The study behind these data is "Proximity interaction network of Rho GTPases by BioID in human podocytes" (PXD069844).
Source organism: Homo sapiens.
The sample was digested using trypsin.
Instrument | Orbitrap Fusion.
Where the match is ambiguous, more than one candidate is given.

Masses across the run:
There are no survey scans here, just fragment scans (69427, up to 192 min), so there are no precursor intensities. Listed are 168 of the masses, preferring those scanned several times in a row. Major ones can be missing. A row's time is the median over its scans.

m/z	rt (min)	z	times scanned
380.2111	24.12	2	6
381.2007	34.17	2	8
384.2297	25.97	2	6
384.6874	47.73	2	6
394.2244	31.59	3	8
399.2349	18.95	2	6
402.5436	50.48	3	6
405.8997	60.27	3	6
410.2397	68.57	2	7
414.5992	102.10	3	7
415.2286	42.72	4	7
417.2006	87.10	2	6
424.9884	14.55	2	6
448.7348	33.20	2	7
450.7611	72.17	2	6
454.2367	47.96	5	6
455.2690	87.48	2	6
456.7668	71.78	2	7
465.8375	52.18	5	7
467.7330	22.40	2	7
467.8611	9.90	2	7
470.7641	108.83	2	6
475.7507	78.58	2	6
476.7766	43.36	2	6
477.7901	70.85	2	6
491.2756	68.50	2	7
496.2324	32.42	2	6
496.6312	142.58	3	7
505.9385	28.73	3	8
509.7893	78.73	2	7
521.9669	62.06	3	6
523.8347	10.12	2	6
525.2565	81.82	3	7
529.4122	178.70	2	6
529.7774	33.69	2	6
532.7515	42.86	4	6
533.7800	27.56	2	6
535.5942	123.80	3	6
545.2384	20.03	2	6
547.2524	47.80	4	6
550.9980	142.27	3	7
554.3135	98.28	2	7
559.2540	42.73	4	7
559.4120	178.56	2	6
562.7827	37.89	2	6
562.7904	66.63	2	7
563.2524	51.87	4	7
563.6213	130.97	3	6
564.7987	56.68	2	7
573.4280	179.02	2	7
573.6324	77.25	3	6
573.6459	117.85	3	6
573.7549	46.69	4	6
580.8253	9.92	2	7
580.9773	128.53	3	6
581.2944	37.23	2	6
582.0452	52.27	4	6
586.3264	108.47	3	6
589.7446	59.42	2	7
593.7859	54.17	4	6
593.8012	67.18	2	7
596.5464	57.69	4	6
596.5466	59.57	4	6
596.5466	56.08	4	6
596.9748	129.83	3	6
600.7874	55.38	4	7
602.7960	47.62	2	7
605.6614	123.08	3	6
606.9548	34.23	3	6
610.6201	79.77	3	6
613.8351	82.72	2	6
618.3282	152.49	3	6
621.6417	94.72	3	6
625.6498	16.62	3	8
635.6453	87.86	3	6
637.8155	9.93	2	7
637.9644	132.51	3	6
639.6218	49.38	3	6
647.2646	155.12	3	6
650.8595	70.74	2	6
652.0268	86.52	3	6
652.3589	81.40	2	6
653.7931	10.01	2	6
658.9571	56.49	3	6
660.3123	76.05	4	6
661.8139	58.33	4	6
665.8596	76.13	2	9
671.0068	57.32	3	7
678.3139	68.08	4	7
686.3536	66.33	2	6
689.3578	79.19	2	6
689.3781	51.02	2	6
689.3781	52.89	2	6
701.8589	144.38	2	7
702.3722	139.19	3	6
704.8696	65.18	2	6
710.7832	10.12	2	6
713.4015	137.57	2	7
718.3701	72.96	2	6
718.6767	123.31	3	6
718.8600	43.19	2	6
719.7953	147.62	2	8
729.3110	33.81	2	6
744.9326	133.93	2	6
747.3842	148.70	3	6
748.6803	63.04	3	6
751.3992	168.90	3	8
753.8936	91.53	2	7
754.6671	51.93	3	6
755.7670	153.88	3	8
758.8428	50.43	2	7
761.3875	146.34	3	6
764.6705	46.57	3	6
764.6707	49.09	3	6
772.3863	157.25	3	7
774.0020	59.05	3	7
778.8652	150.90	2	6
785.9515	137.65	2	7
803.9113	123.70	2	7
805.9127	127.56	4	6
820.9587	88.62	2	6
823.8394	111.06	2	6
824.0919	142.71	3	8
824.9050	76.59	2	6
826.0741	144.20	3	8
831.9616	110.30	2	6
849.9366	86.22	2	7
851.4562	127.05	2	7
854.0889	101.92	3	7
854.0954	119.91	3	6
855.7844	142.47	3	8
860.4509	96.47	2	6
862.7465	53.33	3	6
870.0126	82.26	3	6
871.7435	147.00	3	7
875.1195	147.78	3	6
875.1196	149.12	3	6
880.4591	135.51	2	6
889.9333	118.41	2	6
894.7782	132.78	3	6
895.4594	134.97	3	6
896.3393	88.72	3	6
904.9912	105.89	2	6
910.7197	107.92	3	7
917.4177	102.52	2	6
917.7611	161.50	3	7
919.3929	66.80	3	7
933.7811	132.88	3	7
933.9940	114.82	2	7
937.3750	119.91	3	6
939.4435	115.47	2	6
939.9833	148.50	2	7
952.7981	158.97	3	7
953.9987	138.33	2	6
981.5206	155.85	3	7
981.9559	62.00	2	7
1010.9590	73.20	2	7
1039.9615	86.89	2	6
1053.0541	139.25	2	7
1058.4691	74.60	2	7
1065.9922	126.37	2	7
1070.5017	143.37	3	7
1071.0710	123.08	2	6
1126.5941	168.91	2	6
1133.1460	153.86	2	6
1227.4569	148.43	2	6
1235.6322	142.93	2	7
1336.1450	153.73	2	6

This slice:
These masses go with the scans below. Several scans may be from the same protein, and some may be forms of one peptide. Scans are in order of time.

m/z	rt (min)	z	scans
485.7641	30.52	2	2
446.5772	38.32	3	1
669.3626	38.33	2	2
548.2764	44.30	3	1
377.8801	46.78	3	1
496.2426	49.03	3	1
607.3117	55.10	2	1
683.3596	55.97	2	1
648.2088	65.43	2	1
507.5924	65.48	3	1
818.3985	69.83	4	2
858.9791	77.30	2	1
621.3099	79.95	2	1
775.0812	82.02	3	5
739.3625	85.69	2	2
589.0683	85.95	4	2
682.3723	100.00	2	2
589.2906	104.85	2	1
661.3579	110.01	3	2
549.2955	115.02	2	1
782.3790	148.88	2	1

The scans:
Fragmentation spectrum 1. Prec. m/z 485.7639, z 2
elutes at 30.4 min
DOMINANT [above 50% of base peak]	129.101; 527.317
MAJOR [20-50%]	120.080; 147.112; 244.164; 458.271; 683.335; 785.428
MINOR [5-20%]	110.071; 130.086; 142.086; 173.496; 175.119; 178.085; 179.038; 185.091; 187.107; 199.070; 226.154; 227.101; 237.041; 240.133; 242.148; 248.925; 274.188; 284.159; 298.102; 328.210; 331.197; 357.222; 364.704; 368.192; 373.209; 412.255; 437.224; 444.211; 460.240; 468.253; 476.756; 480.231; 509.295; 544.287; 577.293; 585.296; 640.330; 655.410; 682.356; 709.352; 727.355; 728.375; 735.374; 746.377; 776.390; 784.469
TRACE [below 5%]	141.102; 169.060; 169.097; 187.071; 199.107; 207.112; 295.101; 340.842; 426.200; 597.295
Peptide candidates:
  EGDIPKSPK, probability 0.95
Protein: Thioredoxin domain-containing protein 2 (TXNDC2, Q86VQ3)
Matched peaks:
y1 +K: 147.112
y2 +P: 244.164
y3 +S: 331.197
b2 +EG: 187.071
b6: 640.330
b7 +S: 727.355
y1-H2O: 129.101
y1-NH3: 130.086
y2-H2O: 226.154
b2-H2O: 169.060
b7-H2O: 709.352
precursor-H2O(2+): 476.756

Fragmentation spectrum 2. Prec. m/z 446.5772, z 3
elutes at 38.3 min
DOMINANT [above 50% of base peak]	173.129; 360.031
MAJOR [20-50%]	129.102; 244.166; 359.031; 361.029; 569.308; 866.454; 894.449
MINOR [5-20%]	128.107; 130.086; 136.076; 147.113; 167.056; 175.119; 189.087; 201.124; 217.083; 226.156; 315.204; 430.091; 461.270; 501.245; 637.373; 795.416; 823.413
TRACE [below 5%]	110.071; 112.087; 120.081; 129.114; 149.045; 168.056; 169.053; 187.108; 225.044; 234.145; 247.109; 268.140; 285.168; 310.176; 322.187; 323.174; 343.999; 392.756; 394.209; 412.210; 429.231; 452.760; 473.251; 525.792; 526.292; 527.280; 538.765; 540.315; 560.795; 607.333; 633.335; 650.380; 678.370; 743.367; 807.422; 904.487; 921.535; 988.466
Peptide candidates:
  SISEQRPPQAPK, probability 0.99
Protein: NHS-like protein 3 (NHSL3, Q9P206)
Matched peaks:
y1 +K: 147.113
y2 +P: 244.166
y3 +A: 315.204
y5 +PQ: 540.315
y6 +P: 637.373
y8 +QR: 921.535
y8(2+): 461.270
y9(2+) +E: 525.792
y10(2+) +S: 569.308
b2 +SI: 201.124
y1-H2O: 129.102
y1-NH3: 130.086
y2-H2O: 226.156
y8-NH3(2+): 452.760
y10-NH3(2+): 560.795
a2: 173.129
internal-PPQ: 323.174
internal-PPQA: 394.209
internal-SEQR: 501.245
imm R-NH3: 112.087
imm R: 129.114
y9(2+) isotope: 526.292

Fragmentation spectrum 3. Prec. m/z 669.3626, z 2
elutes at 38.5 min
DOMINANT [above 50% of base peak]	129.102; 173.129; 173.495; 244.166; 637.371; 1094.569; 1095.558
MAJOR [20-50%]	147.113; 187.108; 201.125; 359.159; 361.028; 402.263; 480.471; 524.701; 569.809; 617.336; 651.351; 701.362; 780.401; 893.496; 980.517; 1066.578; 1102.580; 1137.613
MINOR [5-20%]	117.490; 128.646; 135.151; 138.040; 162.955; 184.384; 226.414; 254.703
The same neutral mass as scan 2, in a different charge state and at about the same time. Recurring here: scan 2's b2, y1, y2 and y6.
Peptide candidates:
  SISEQRPPQAPK, probability 0.90
Protein: NHS-like protein 3 (NHSL3, Q9P206)
Matched peaks:
y1 +K: 147.113
y2 +P: 244.166
y6: 637.371
y10: 1137.613
b2 +SI: 201.125
b6: 701.362
b10: 1094.569
y1-H2O: 129.102
y11-NH3(2+): 617.336
b7-H2O: 780.401
a2: 173.129
a10: 1066.578

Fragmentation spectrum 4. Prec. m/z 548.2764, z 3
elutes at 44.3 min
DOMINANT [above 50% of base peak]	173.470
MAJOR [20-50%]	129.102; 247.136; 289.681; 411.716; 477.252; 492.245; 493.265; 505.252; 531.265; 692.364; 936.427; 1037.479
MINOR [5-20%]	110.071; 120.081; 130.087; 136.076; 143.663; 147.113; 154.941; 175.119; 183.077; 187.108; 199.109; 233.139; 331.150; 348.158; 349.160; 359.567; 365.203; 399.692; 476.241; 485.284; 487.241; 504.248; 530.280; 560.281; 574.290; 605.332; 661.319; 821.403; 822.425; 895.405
Peptide candidates:
  RAHQITDESLESTR, probability 0.99
Protein: Synaptosomal-associated protein 23 (SNAP23, O00161)
Matched peaks:
y1 +R: 175.119
y4 +EST: 492.245
y5 +L: 605.332
y6 +S: 692.364
y7 +E: 821.403
y8 +D: 936.427
y9 +T: 1037.479
b3 +RAH: 365.203
b4 +Q: 493.265
b4(2+): 247.136
b7 +ITD: 822.425
b7(2+): 411.716
b8(2+) +E: 476.241
imm H: 110.071

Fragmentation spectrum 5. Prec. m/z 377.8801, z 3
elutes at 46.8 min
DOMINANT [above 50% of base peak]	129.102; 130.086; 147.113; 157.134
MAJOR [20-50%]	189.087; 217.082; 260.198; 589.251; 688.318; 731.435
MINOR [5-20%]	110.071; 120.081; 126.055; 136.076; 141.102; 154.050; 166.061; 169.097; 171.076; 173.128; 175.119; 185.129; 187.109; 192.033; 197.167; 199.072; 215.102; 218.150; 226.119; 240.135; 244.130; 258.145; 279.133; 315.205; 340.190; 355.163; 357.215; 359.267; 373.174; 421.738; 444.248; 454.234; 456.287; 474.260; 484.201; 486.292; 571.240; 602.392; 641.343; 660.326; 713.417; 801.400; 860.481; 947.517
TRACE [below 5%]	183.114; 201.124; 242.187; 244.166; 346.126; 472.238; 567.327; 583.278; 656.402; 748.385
Peptide candidates:
  ALSEEKDVLK, probability 0.99
Protein: Centrosomal protein of 55 kDa (CEP55, Q53EZ4)
Matched peaks:
y1 +K: 147.113
y2 +L: 260.198
y3 +V: 359.267
y5 +KD: 602.392
y6 +E: 731.435
y7 +E: 860.481
y8 +S: 947.517
y8(2+): 474.260
b2 +AL: 185.129
y1-H2O: 129.102
y1-NH3: 130.086
y2-H2O: 242.187
y4-H2O: 456.287
y6-H2O: 713.417
y6-H2O(2+): 357.215
y7-H2O(2+): 421.738
a2: 157.134
a3: 244.166
internal-LS-CO: 173.128
internal-LS-H2O: 183.114
internal-DV-CO: 187.109
internal-SE-CO: 189.087
internal-SE-H2O: 199.072
internal-LS: 201.124
internal-DV: 215.102
internal-SE: 217.082
internal-EK-H2O: 240.135
internal-KD: 244.130
internal-EK: 258.145
internal-SEE: 346.126
internal-EKD-H2O: 355.163
internal-EKD: 373.174

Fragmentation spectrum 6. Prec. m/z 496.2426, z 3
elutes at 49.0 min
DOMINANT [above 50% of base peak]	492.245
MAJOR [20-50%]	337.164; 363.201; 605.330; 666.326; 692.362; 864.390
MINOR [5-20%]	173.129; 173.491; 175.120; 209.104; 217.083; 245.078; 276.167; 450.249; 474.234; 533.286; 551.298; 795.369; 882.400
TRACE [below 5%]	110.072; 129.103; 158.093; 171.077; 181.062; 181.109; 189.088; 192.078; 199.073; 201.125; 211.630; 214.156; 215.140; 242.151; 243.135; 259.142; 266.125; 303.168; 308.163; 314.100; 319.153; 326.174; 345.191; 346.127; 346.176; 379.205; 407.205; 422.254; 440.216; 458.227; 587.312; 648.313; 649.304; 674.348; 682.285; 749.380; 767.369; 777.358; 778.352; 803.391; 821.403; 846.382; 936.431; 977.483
Relative to scan 4, the neutral mass is about 156.10 Da lighter. The peaks in common include scan 4's y1, y4, y5, y6, y7 and y8. Moved by the same mass: scan 4's b3 to 209.104 (b2 here), b4 to 337.164 (b3 here), b7 to 666.326 (b6 here).
Peptide candidates:
  AHQITDESLESTR, probability 0.99
Protein: Synaptosomal-associated protein 23 (SNAP23, O00161)
Matched peaks:
y1 +R: 175.120
y2 +T: 276.167
y3 +S: 363.201
y4 +E: 492.245
y5 +L: 605.330
y5(2+): 303.168
y6 +S: 692.362
y7 +E: 821.403
y8 +D: 936.431
b2 +AH: 209.104
b3 +Q: 337.164
b4 +I: 450.249
b5 +T: 551.298
b6 +D: 666.326
b7 +E: 795.369
b8 +S: 882.400
y1-NH3: 158.093
y2-NH3: 259.142
y3-H2O: 345.191
y3-NH3: 346.176
y4-H2O: 474.234
y6-H2O: 674.348
y7-H2O: 803.391
b3-H2O: 319.153
b5-H2O: 533.286
b6-H2O: 648.313
b6-NH3: 649.304
b7-H2O: 777.358
b8-H2O: 864.390
b9-H2O: 977.483
a2: 181.109
a4: 422.254
a7: 767.369
internal-ST-H2O: 171.077
internal-SL-CO: 173.129
internal-ST: 189.088
internal-TD-H2O: 199.073
internal-SL: 201.125
internal-QI-CO: 214.156
internal-IT: 215.140
internal-TD: 217.083
internal-QI: 242.151
internal-LE: 243.135
internal-DE: 245.078
internal-HQ: 266.125
internal-TDE: 346.127
internal-QITD: 458.227
imm H: 110.072

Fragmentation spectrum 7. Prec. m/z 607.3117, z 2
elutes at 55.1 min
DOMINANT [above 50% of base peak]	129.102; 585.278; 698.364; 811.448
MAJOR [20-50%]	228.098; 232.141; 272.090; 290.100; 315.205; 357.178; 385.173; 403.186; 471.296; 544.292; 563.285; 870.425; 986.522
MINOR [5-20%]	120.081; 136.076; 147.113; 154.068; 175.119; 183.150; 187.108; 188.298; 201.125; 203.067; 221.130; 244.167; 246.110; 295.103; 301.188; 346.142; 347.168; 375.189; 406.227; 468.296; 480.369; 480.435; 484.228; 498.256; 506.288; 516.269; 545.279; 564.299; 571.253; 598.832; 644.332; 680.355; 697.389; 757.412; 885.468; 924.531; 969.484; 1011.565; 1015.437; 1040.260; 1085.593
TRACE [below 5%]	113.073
Peptide candidates:
  SDSILLTHDGR, probability 0.99
Protein: Serine/threonine-protein kinase PAK 4 (PAK4, O96013)
Matched peaks:
y1 +R: 175.119
y2 +G: 232.141
y3 +D: 347.168
y4 +H: 484.228
y5 +T: 585.278
y6 +L: 698.364
y7 +L: 811.448
y7(2+): 406.227
y8 +I: 924.531
y9 +S: 1011.565
y9(2+): 506.288
b2 +SD: 203.067
b3 +S: 290.100
b4 +I: 403.186
b5 +L: 516.269
y6-H2O: 680.355
b3-H2O: 272.090
b4-H2O: 385.173
b5-H2O: 498.256
a4: 375.189
internal-SI: 201.125

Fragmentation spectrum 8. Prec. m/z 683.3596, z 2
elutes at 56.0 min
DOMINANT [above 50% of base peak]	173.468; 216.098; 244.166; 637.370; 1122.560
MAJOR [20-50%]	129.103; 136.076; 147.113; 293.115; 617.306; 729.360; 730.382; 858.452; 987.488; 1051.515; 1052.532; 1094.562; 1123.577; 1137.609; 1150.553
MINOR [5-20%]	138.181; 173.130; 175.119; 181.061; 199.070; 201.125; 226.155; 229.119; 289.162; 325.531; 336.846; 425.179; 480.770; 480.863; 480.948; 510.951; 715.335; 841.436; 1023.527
Peptide candidates:
  (fo)-SISEQRPPQAPK, probability 0.25
  S(fo)ISEQRPPQAPK, probability 0.10
The fragments leave the site open.
Protein: NHS-like protein 3 (NHSL3, Q9P206), if the peptide is right
Matched peaks (top candidate):
y1 +K: 147.113
y2 +P: 244.166
y6: 637.370
y10: 1137.609
b2 +(fo)-SI: 229.119
b6: 729.360
b9 +PPQ: 1051.515
b10 +A: 1122.560
y1-H2O: 129.103
y2-H2O: 226.155
a2: 201.125
a9: 1023.527
a10: 1094.562

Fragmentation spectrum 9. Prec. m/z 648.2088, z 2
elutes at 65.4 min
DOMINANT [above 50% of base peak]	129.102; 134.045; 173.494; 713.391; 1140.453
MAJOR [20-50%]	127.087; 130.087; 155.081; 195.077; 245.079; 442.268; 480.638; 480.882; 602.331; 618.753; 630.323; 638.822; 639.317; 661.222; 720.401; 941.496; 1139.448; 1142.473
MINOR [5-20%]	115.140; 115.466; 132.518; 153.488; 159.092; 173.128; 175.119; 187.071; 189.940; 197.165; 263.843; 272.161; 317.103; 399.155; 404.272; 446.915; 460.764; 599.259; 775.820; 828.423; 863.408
Peptide candidates: not identified

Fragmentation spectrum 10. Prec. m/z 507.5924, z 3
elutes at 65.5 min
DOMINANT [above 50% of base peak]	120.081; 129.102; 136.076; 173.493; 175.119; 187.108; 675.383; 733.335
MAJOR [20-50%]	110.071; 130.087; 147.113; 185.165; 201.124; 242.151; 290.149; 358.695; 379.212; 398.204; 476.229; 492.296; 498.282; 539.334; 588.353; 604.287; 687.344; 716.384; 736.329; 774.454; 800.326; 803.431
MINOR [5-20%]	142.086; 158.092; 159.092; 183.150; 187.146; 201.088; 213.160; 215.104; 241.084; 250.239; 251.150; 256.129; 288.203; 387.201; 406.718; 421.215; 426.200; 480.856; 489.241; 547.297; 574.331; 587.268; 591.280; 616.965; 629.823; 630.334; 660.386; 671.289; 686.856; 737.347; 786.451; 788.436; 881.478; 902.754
Peptide candidates:
  LQHLPAQEQWDR, probability 0.99
Protein: Pleckstrin homology domain-containing family N member 1 (PLEKHN1, Q494U1)
Matched peaks:
y1 +R: 175.119
y2 +D: 290.149
y3 +W: 476.229
y4 +Q: 604.287
y5 +E: 733.335
b2 +LQ: 242.151
b3 +H: 379.212
b4 +L: 492.296
b6 +PA: 660.386
b7 +Q: 788.436
y1-NH3: 158.092
y4-NH3: 587.268
internal-PAQE: 426.200
imm H: 110.071
imm W: 159.092

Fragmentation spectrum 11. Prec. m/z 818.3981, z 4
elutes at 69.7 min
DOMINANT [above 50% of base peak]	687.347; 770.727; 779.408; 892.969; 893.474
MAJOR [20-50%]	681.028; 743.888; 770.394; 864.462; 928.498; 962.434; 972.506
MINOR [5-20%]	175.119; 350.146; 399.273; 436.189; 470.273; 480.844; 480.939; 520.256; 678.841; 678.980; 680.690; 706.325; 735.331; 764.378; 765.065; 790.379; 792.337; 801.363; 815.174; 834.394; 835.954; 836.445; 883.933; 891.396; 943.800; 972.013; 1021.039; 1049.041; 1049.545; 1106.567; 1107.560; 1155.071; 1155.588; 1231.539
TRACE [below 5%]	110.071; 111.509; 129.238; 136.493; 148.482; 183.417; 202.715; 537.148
Peptide candidates:
  GAQGEPHDVAPN(deam)GPSAGGLAIPQSSSSSSRPPTR, probability 0.85
Protein: Serine/threonine-protein kinase PAK 4 (PAK4, O96013)
Matched peaks:
y1 +R: 175.119
y4 +PPT: 470.273
y13(2+): 687.347
y14(2+) +I: 743.888
y15(2+) +A: 779.408
y16(2+) +L: 835.954
y17(2+) +G: 864.462
y18(2+) +G: 892.969
y19(2+) +A: 928.498
y20(2+) +S: 972.013
y21(3+) +P: 680.690
y22(2+) +G: 1049.041
y23(2+) +N(deam): 1106.567
y24(2+) +P: 1155.071
y24(3+): 770.394
b8: 792.337
b9 +V: 891.396
b10 +A: 962.434
b13 +PN(deam)G: 1231.539
y13-NH3(2+): 678.841
b16-NH3(2+): 735.331
internal-PHD: 350.146
internal-PHDVA: 520.256
imm H: 110.071
y21(3+) isotope: 681.028
y24(3+) isotope: 770.727
y18(2+) isotope: 893.474
y20(2+) isotope: 972.506
y22(2+) isotope: 1049.545

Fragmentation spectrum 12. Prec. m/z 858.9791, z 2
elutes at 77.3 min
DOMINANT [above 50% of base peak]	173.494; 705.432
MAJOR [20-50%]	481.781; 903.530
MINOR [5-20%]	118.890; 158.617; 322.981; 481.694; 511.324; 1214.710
Peptide candidates:
  VTSTNPLTPTPPPPVAK, probability 0.90
Protein: Arf-GAP with SH3 domain, ANK repeat and PH domain-containing protein 2 (ASAP2, O43150)
Matched peaks:
y5: 511.324
y7 +PP: 705.432
y9 +PT: 903.530
y12 +PLT: 1214.710

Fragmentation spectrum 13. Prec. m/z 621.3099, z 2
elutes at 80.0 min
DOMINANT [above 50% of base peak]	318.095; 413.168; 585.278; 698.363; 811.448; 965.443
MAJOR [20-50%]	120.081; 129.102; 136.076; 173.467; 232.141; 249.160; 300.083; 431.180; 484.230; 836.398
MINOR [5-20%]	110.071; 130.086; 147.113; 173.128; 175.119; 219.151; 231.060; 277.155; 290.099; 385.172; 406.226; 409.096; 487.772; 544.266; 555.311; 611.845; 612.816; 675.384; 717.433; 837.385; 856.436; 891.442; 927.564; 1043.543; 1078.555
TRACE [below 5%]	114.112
Relative to scan 7, the neutral mass is about 28.00 Da heavier. Recurring here: scan 7's y1, y2, y4, y5, y6, y7 and y7(2+). Shifted by that mass: that scan's b2 to 231.060, b3 to 318.095, b4 to 431.180, b5 to 544.266.
Peptide candidates:
  (fo)-SDSILLTHDGR, probability 0.85
Protein: Serine/threonine-protein kinase PAK 4 (PAK4, O96013)
Matched peaks:
y1 +R: 175.119
y2 +G: 232.141
y4 +HD: 484.230
y5 +T: 585.278
y6 +L: 698.363
y7 +L: 811.448
y7(2+): 406.226
b2 +(fo)-SD: 231.060
b3 +S: 318.095
b4 +I: 431.180
b5 +L: 544.266
b3-H2O: 300.083
b4-H2O: 413.168
a3: 290.099
imm H: 110.071

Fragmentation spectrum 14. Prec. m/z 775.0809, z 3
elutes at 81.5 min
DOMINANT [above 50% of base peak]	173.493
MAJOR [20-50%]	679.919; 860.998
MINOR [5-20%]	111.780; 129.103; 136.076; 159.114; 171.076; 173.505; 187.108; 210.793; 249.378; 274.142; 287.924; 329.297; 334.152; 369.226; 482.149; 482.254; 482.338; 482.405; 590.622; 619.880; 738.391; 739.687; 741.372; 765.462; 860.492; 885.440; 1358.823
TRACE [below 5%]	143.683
Peptide candidates:
  SVSSENPTYPSAPLKPVTVPPR, probability 0.90
Protein: SH3 domain-containing protein 19 (SH3D19, Q5HYK7)
Matched peaks:
y3 +PPR: 369.226
y7: 765.462
y13: 1358.823
y13(2+): 679.919
y16(2+) +PTY: 860.492
b2 +SV: 187.108
b3 +S: 274.142
a2: 159.114
imm Y: 136.076
y16(2+) isotope: 860.998

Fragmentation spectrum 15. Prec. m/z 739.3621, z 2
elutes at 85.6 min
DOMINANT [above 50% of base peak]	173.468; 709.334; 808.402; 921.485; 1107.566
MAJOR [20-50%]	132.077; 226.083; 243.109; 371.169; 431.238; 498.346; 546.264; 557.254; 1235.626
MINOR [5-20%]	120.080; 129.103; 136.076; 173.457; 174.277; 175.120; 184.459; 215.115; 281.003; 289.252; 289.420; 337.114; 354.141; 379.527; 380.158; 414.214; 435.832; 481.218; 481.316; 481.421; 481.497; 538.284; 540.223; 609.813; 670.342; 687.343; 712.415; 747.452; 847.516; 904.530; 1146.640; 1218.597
Peptide candidates:
  NQQWLVYDQQR, probability 0.99
Protein: Centrosomal protein of 55 kDa (CEP55, Q53EZ4)
Matched peaks:
y1 +R: 175.120
y3 +QQ: 431.238
y4 +D: 546.264
y5 +Y: 709.334
y6 +V: 808.402
y7 +L: 921.485
y8 +W: 1107.566
y9 +Q: 1235.626
b2 +NQ: 243.109
b3 +Q: 371.169
b4 +W: 557.254
b5 +L: 670.342
y3-NH3: 414.214
y9-NH3: 1218.597
y9-NH3(2+): 609.813
b2-NH3: 226.083
b3-NH3: 354.141
b4-NH3: 540.223
a2: 215.115
imm Y: 136.076

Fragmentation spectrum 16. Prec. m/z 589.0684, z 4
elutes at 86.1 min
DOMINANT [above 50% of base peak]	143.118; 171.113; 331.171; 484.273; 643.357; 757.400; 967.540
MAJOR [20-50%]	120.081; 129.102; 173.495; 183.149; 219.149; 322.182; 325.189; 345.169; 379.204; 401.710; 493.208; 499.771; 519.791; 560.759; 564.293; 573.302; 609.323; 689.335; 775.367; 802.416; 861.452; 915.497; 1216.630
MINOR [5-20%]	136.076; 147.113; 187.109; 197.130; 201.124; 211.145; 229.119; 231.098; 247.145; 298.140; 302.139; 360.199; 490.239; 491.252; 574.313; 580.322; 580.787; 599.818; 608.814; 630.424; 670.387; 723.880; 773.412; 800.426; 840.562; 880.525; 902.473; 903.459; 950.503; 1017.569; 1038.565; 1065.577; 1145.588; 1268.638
Peptide candidates:
  VAPEEHPVLLTEAPLNPK(cm)ANR, probability 0.40
Protein: Actin, cytoplasmic 2 (ACTG1, P63261) (or a close relative), if the peptide is right
Matched peaks:
y3 +ANR: 360.199
y5 +PK(cm): 643.357
y5(2+): 322.182
y6 +N: 757.400
y6(2+): 379.204
y8 +PL: 967.540
y8(2+): 484.273
y9(2+) +A: 519.791
b2 +VA: 171.113
y8-NH3: 950.503
a2: 143.118
internal-APE: 298.140
internal-TEA: 302.139
internal-PLN: 325.189
internal-PEEH: 493.208
internal-PEEHPV: 689.335

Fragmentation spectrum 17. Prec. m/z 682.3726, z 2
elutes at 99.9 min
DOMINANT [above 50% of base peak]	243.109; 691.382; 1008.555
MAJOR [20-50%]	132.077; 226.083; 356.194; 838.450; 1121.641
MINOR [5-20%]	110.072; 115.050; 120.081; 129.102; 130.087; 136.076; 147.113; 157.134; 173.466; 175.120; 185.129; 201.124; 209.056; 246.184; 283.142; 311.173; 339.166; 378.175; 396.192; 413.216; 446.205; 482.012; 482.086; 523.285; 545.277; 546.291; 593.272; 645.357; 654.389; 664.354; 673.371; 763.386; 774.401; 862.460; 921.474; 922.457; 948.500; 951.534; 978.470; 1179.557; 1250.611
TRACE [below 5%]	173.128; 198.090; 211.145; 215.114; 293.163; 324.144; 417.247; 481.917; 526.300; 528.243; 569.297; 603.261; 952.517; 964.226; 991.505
Peptide candidates:
  NQIGIFPANYVK, probability 0.99
Protein: SH3 domain-containing protein 19 (SH3D19, Q5HYK7)
Matched peaks:
y1 +K: 147.113
y2 +V: 246.184
y4 +NY: 523.285
y6 +PA: 691.382
y7 +F: 838.450
y8 +I: 951.534
y9 +G: 1008.555
y10 +I: 1121.641
b2 +NQ: 243.109
b3 +I: 356.194
b4 +G: 413.216
b5 +I: 526.300
b6 +F: 673.371
y1-H2O: 129.102
y1-NH3: 130.087
b2-NH3: 226.083
b3-NH3: 339.166
b4-NH3: 396.192
a2: 215.114
internal-PAN: 283.142
internal-PANY: 446.205
internal-PANYV: 545.277
imm F: 120.081
imm Y: 136.076
Apparently also in the isolation window: IAEEFEVELER/2 at m/z 682.34, with y1 175.120, b2 185.129, y3 417.247, y4 546.291, y5 645.357, y6 774.401, y7 921.474, y9 1179.557

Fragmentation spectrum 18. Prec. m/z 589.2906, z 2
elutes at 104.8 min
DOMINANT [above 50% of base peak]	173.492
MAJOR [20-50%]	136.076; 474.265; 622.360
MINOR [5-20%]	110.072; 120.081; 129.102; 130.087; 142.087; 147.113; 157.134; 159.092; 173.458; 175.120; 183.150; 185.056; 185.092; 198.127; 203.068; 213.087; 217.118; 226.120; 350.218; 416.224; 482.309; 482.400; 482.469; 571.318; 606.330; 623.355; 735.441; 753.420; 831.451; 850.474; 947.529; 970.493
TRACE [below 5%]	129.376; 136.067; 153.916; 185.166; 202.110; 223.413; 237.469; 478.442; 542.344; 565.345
Peptide candidates:
  DDPDLGSAFLK, probability 0.99
Protein: Arf-GAP with SH3 domain, ANK repeat and PH domain-containing protein 2 (ASAP2, O43150)
Matched peaks:
y1 +K: 147.113
y5: 565.345
y6 +G: 622.360
y7 +L: 735.441
y8 +D: 850.474
y9 +P: 947.529
y9(2+): 474.265
y1-H2O: 129.102
y1-NH3: 130.087
a2: 203.068
imm F: 120.081

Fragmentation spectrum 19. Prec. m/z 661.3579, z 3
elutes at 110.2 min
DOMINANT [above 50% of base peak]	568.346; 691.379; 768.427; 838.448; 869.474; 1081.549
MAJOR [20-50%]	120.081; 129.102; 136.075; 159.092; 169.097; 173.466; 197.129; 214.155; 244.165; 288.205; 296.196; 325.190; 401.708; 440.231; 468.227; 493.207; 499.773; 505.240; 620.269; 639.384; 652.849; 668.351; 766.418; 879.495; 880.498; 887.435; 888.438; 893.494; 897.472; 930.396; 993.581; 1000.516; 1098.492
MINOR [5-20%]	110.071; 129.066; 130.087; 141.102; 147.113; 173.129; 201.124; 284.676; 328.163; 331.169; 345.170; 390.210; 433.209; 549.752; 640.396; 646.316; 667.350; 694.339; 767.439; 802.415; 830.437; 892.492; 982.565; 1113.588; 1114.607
Peptide candidates:
  (fo)-VAPEEHPVLLTEAPLNPK, probability 0.85
Protein: Actin, cytoplasmic 2 (ACTG1, P63261) (or a close relative)
Matched peaks:
y1 +K: 147.113
y2 +P: 244.165
y5 +PLN: 568.346
y5(2+): 284.676
y6 +A: 639.384
y7 +E: 768.427
y8 +T: 869.474
y9 +L: 982.565
y16(2+): 892.492
b8: 887.435
b9 +L: 1000.516
b10 +L: 1113.588
y1-H2O: 129.102
y1-NH3: 130.087
internal-PLN: 325.190
internal-PEEH: 493.207
imm H: 110.071
b8 isotope: 888.438

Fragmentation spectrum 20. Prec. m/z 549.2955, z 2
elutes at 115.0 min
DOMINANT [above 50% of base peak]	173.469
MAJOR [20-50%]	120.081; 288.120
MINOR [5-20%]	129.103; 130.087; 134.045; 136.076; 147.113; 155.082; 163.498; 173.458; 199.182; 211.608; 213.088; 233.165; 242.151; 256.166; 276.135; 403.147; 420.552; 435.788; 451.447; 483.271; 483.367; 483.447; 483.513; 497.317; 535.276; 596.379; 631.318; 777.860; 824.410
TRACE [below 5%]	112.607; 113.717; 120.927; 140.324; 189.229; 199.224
Peptide candidates:
  AALQLVVDPGD, probability 0.99
Protein: Serine/threonine-protein kinase PAK 4 (PAK4, O96013)
Matched peaks:
y1 +D: 134.045
y3 +PG: 288.120
y4 +D: 403.147
b3 +AAL: 256.166
b6 +QLV: 596.379
y8-H2O: 824.410

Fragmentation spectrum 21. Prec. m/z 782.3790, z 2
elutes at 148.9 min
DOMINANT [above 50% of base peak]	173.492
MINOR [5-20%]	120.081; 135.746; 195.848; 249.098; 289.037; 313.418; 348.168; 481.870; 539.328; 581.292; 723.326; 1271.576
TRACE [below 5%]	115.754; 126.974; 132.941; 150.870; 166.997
Peptide candidates:
  (pyro)-QHVLDM(ox)LFSAFEK, probability 0.90
Protein: General transcription factor IIF subunit 2 (GTF2F2, P13984)
Matched peaks:
y5: 581.292
b2 +(pyro)-QH: 249.098
b3 +V: 348.168
b6 +LDM(ox): 723.326
b11-NH3: 1271.576
imm F: 120.081

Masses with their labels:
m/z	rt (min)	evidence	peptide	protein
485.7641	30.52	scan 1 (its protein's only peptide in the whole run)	EGDIPKSPK	TXNDC2 (rests on one peptide)
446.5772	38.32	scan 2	SISEQRPPQAPK	NHSL3
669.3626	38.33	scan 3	SISEQRPPQAPK	NHSL3
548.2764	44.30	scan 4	RAHQITDESLESTR	SNAP23
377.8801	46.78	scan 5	ALSEEKDVLK	CEP55
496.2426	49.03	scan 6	AHQITDESLESTR	SNAP23
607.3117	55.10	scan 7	SDSILLTHDGR	PAK4
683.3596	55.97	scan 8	(fo)-SISEQRPPQAPK (only a guess)	NHSL3, if the peptide is right
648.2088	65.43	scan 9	unknown	-
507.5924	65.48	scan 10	LQHLPAQEQWDR	PLEKHN1
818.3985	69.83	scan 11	GAQGEPHDVAPN(deam)GPSAGGLAIPQSSSSSSRPPTR	PAK4
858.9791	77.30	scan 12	VTSTNPLTPTPPPPVAK	ASAP2
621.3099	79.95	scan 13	(fo)-SDSILLTHDGR	PAK4
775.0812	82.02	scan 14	SVSSENPTYPSAPLKPVTVPPR	SH3D19
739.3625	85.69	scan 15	NQQWLVYDQQR	CEP55
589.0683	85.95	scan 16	VAPEEHPVLLTEAPLNPK(cm)ANR (only a guess)	ACTG1 (or a close relative), if the peptide is right
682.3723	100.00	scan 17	NQIGIFPANYVK	SH3D19
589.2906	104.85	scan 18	DDPDLGSAFLK	ASAP2
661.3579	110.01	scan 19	(fo)-VAPEEHPVLLTEAPLNPK	ACTG1 (or a close relative)
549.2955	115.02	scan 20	AALQLVVDPGD	PAK4
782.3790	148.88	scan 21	(pyro)-QHVLDM(ox)LFSAFEK	GTF2F2

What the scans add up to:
- Scans 4 and 6: 2 peptides of Synaptosomal-associated protein 23 (SNAP23, O00161). These scans cover residues 12-25 of its 211 residues.
- Scans 5 and 15: 2 peptides of Centrosomal protein of 55 kDa (CEP55, Q53EZ4). These scans cover residues 120-129 and 181-191 of its 464 residues.
- Scans 7, 11, 13 and 20: 3 peptides of Serine/threonine-protein kinase PAK 4 (PAK4, O96013). These scans cover residues 219-252, 306-316 and 443-453 of its 591 residues.
- Scans 12 and 18: 2 peptides of Arf-GAP with SH3 domain, ANK repeat and PH domain-containing protein 2 (ASAP2, O43150). These scans cover residues 90-100 and 836-852 of its 1006 residues.
- Scans 14 and 17: 2 peptides of SH3 domain-containing protein 19 (SH3D19, Q5HYK7). These scans cover residues 148-169 and 539-550 of its 790 residues.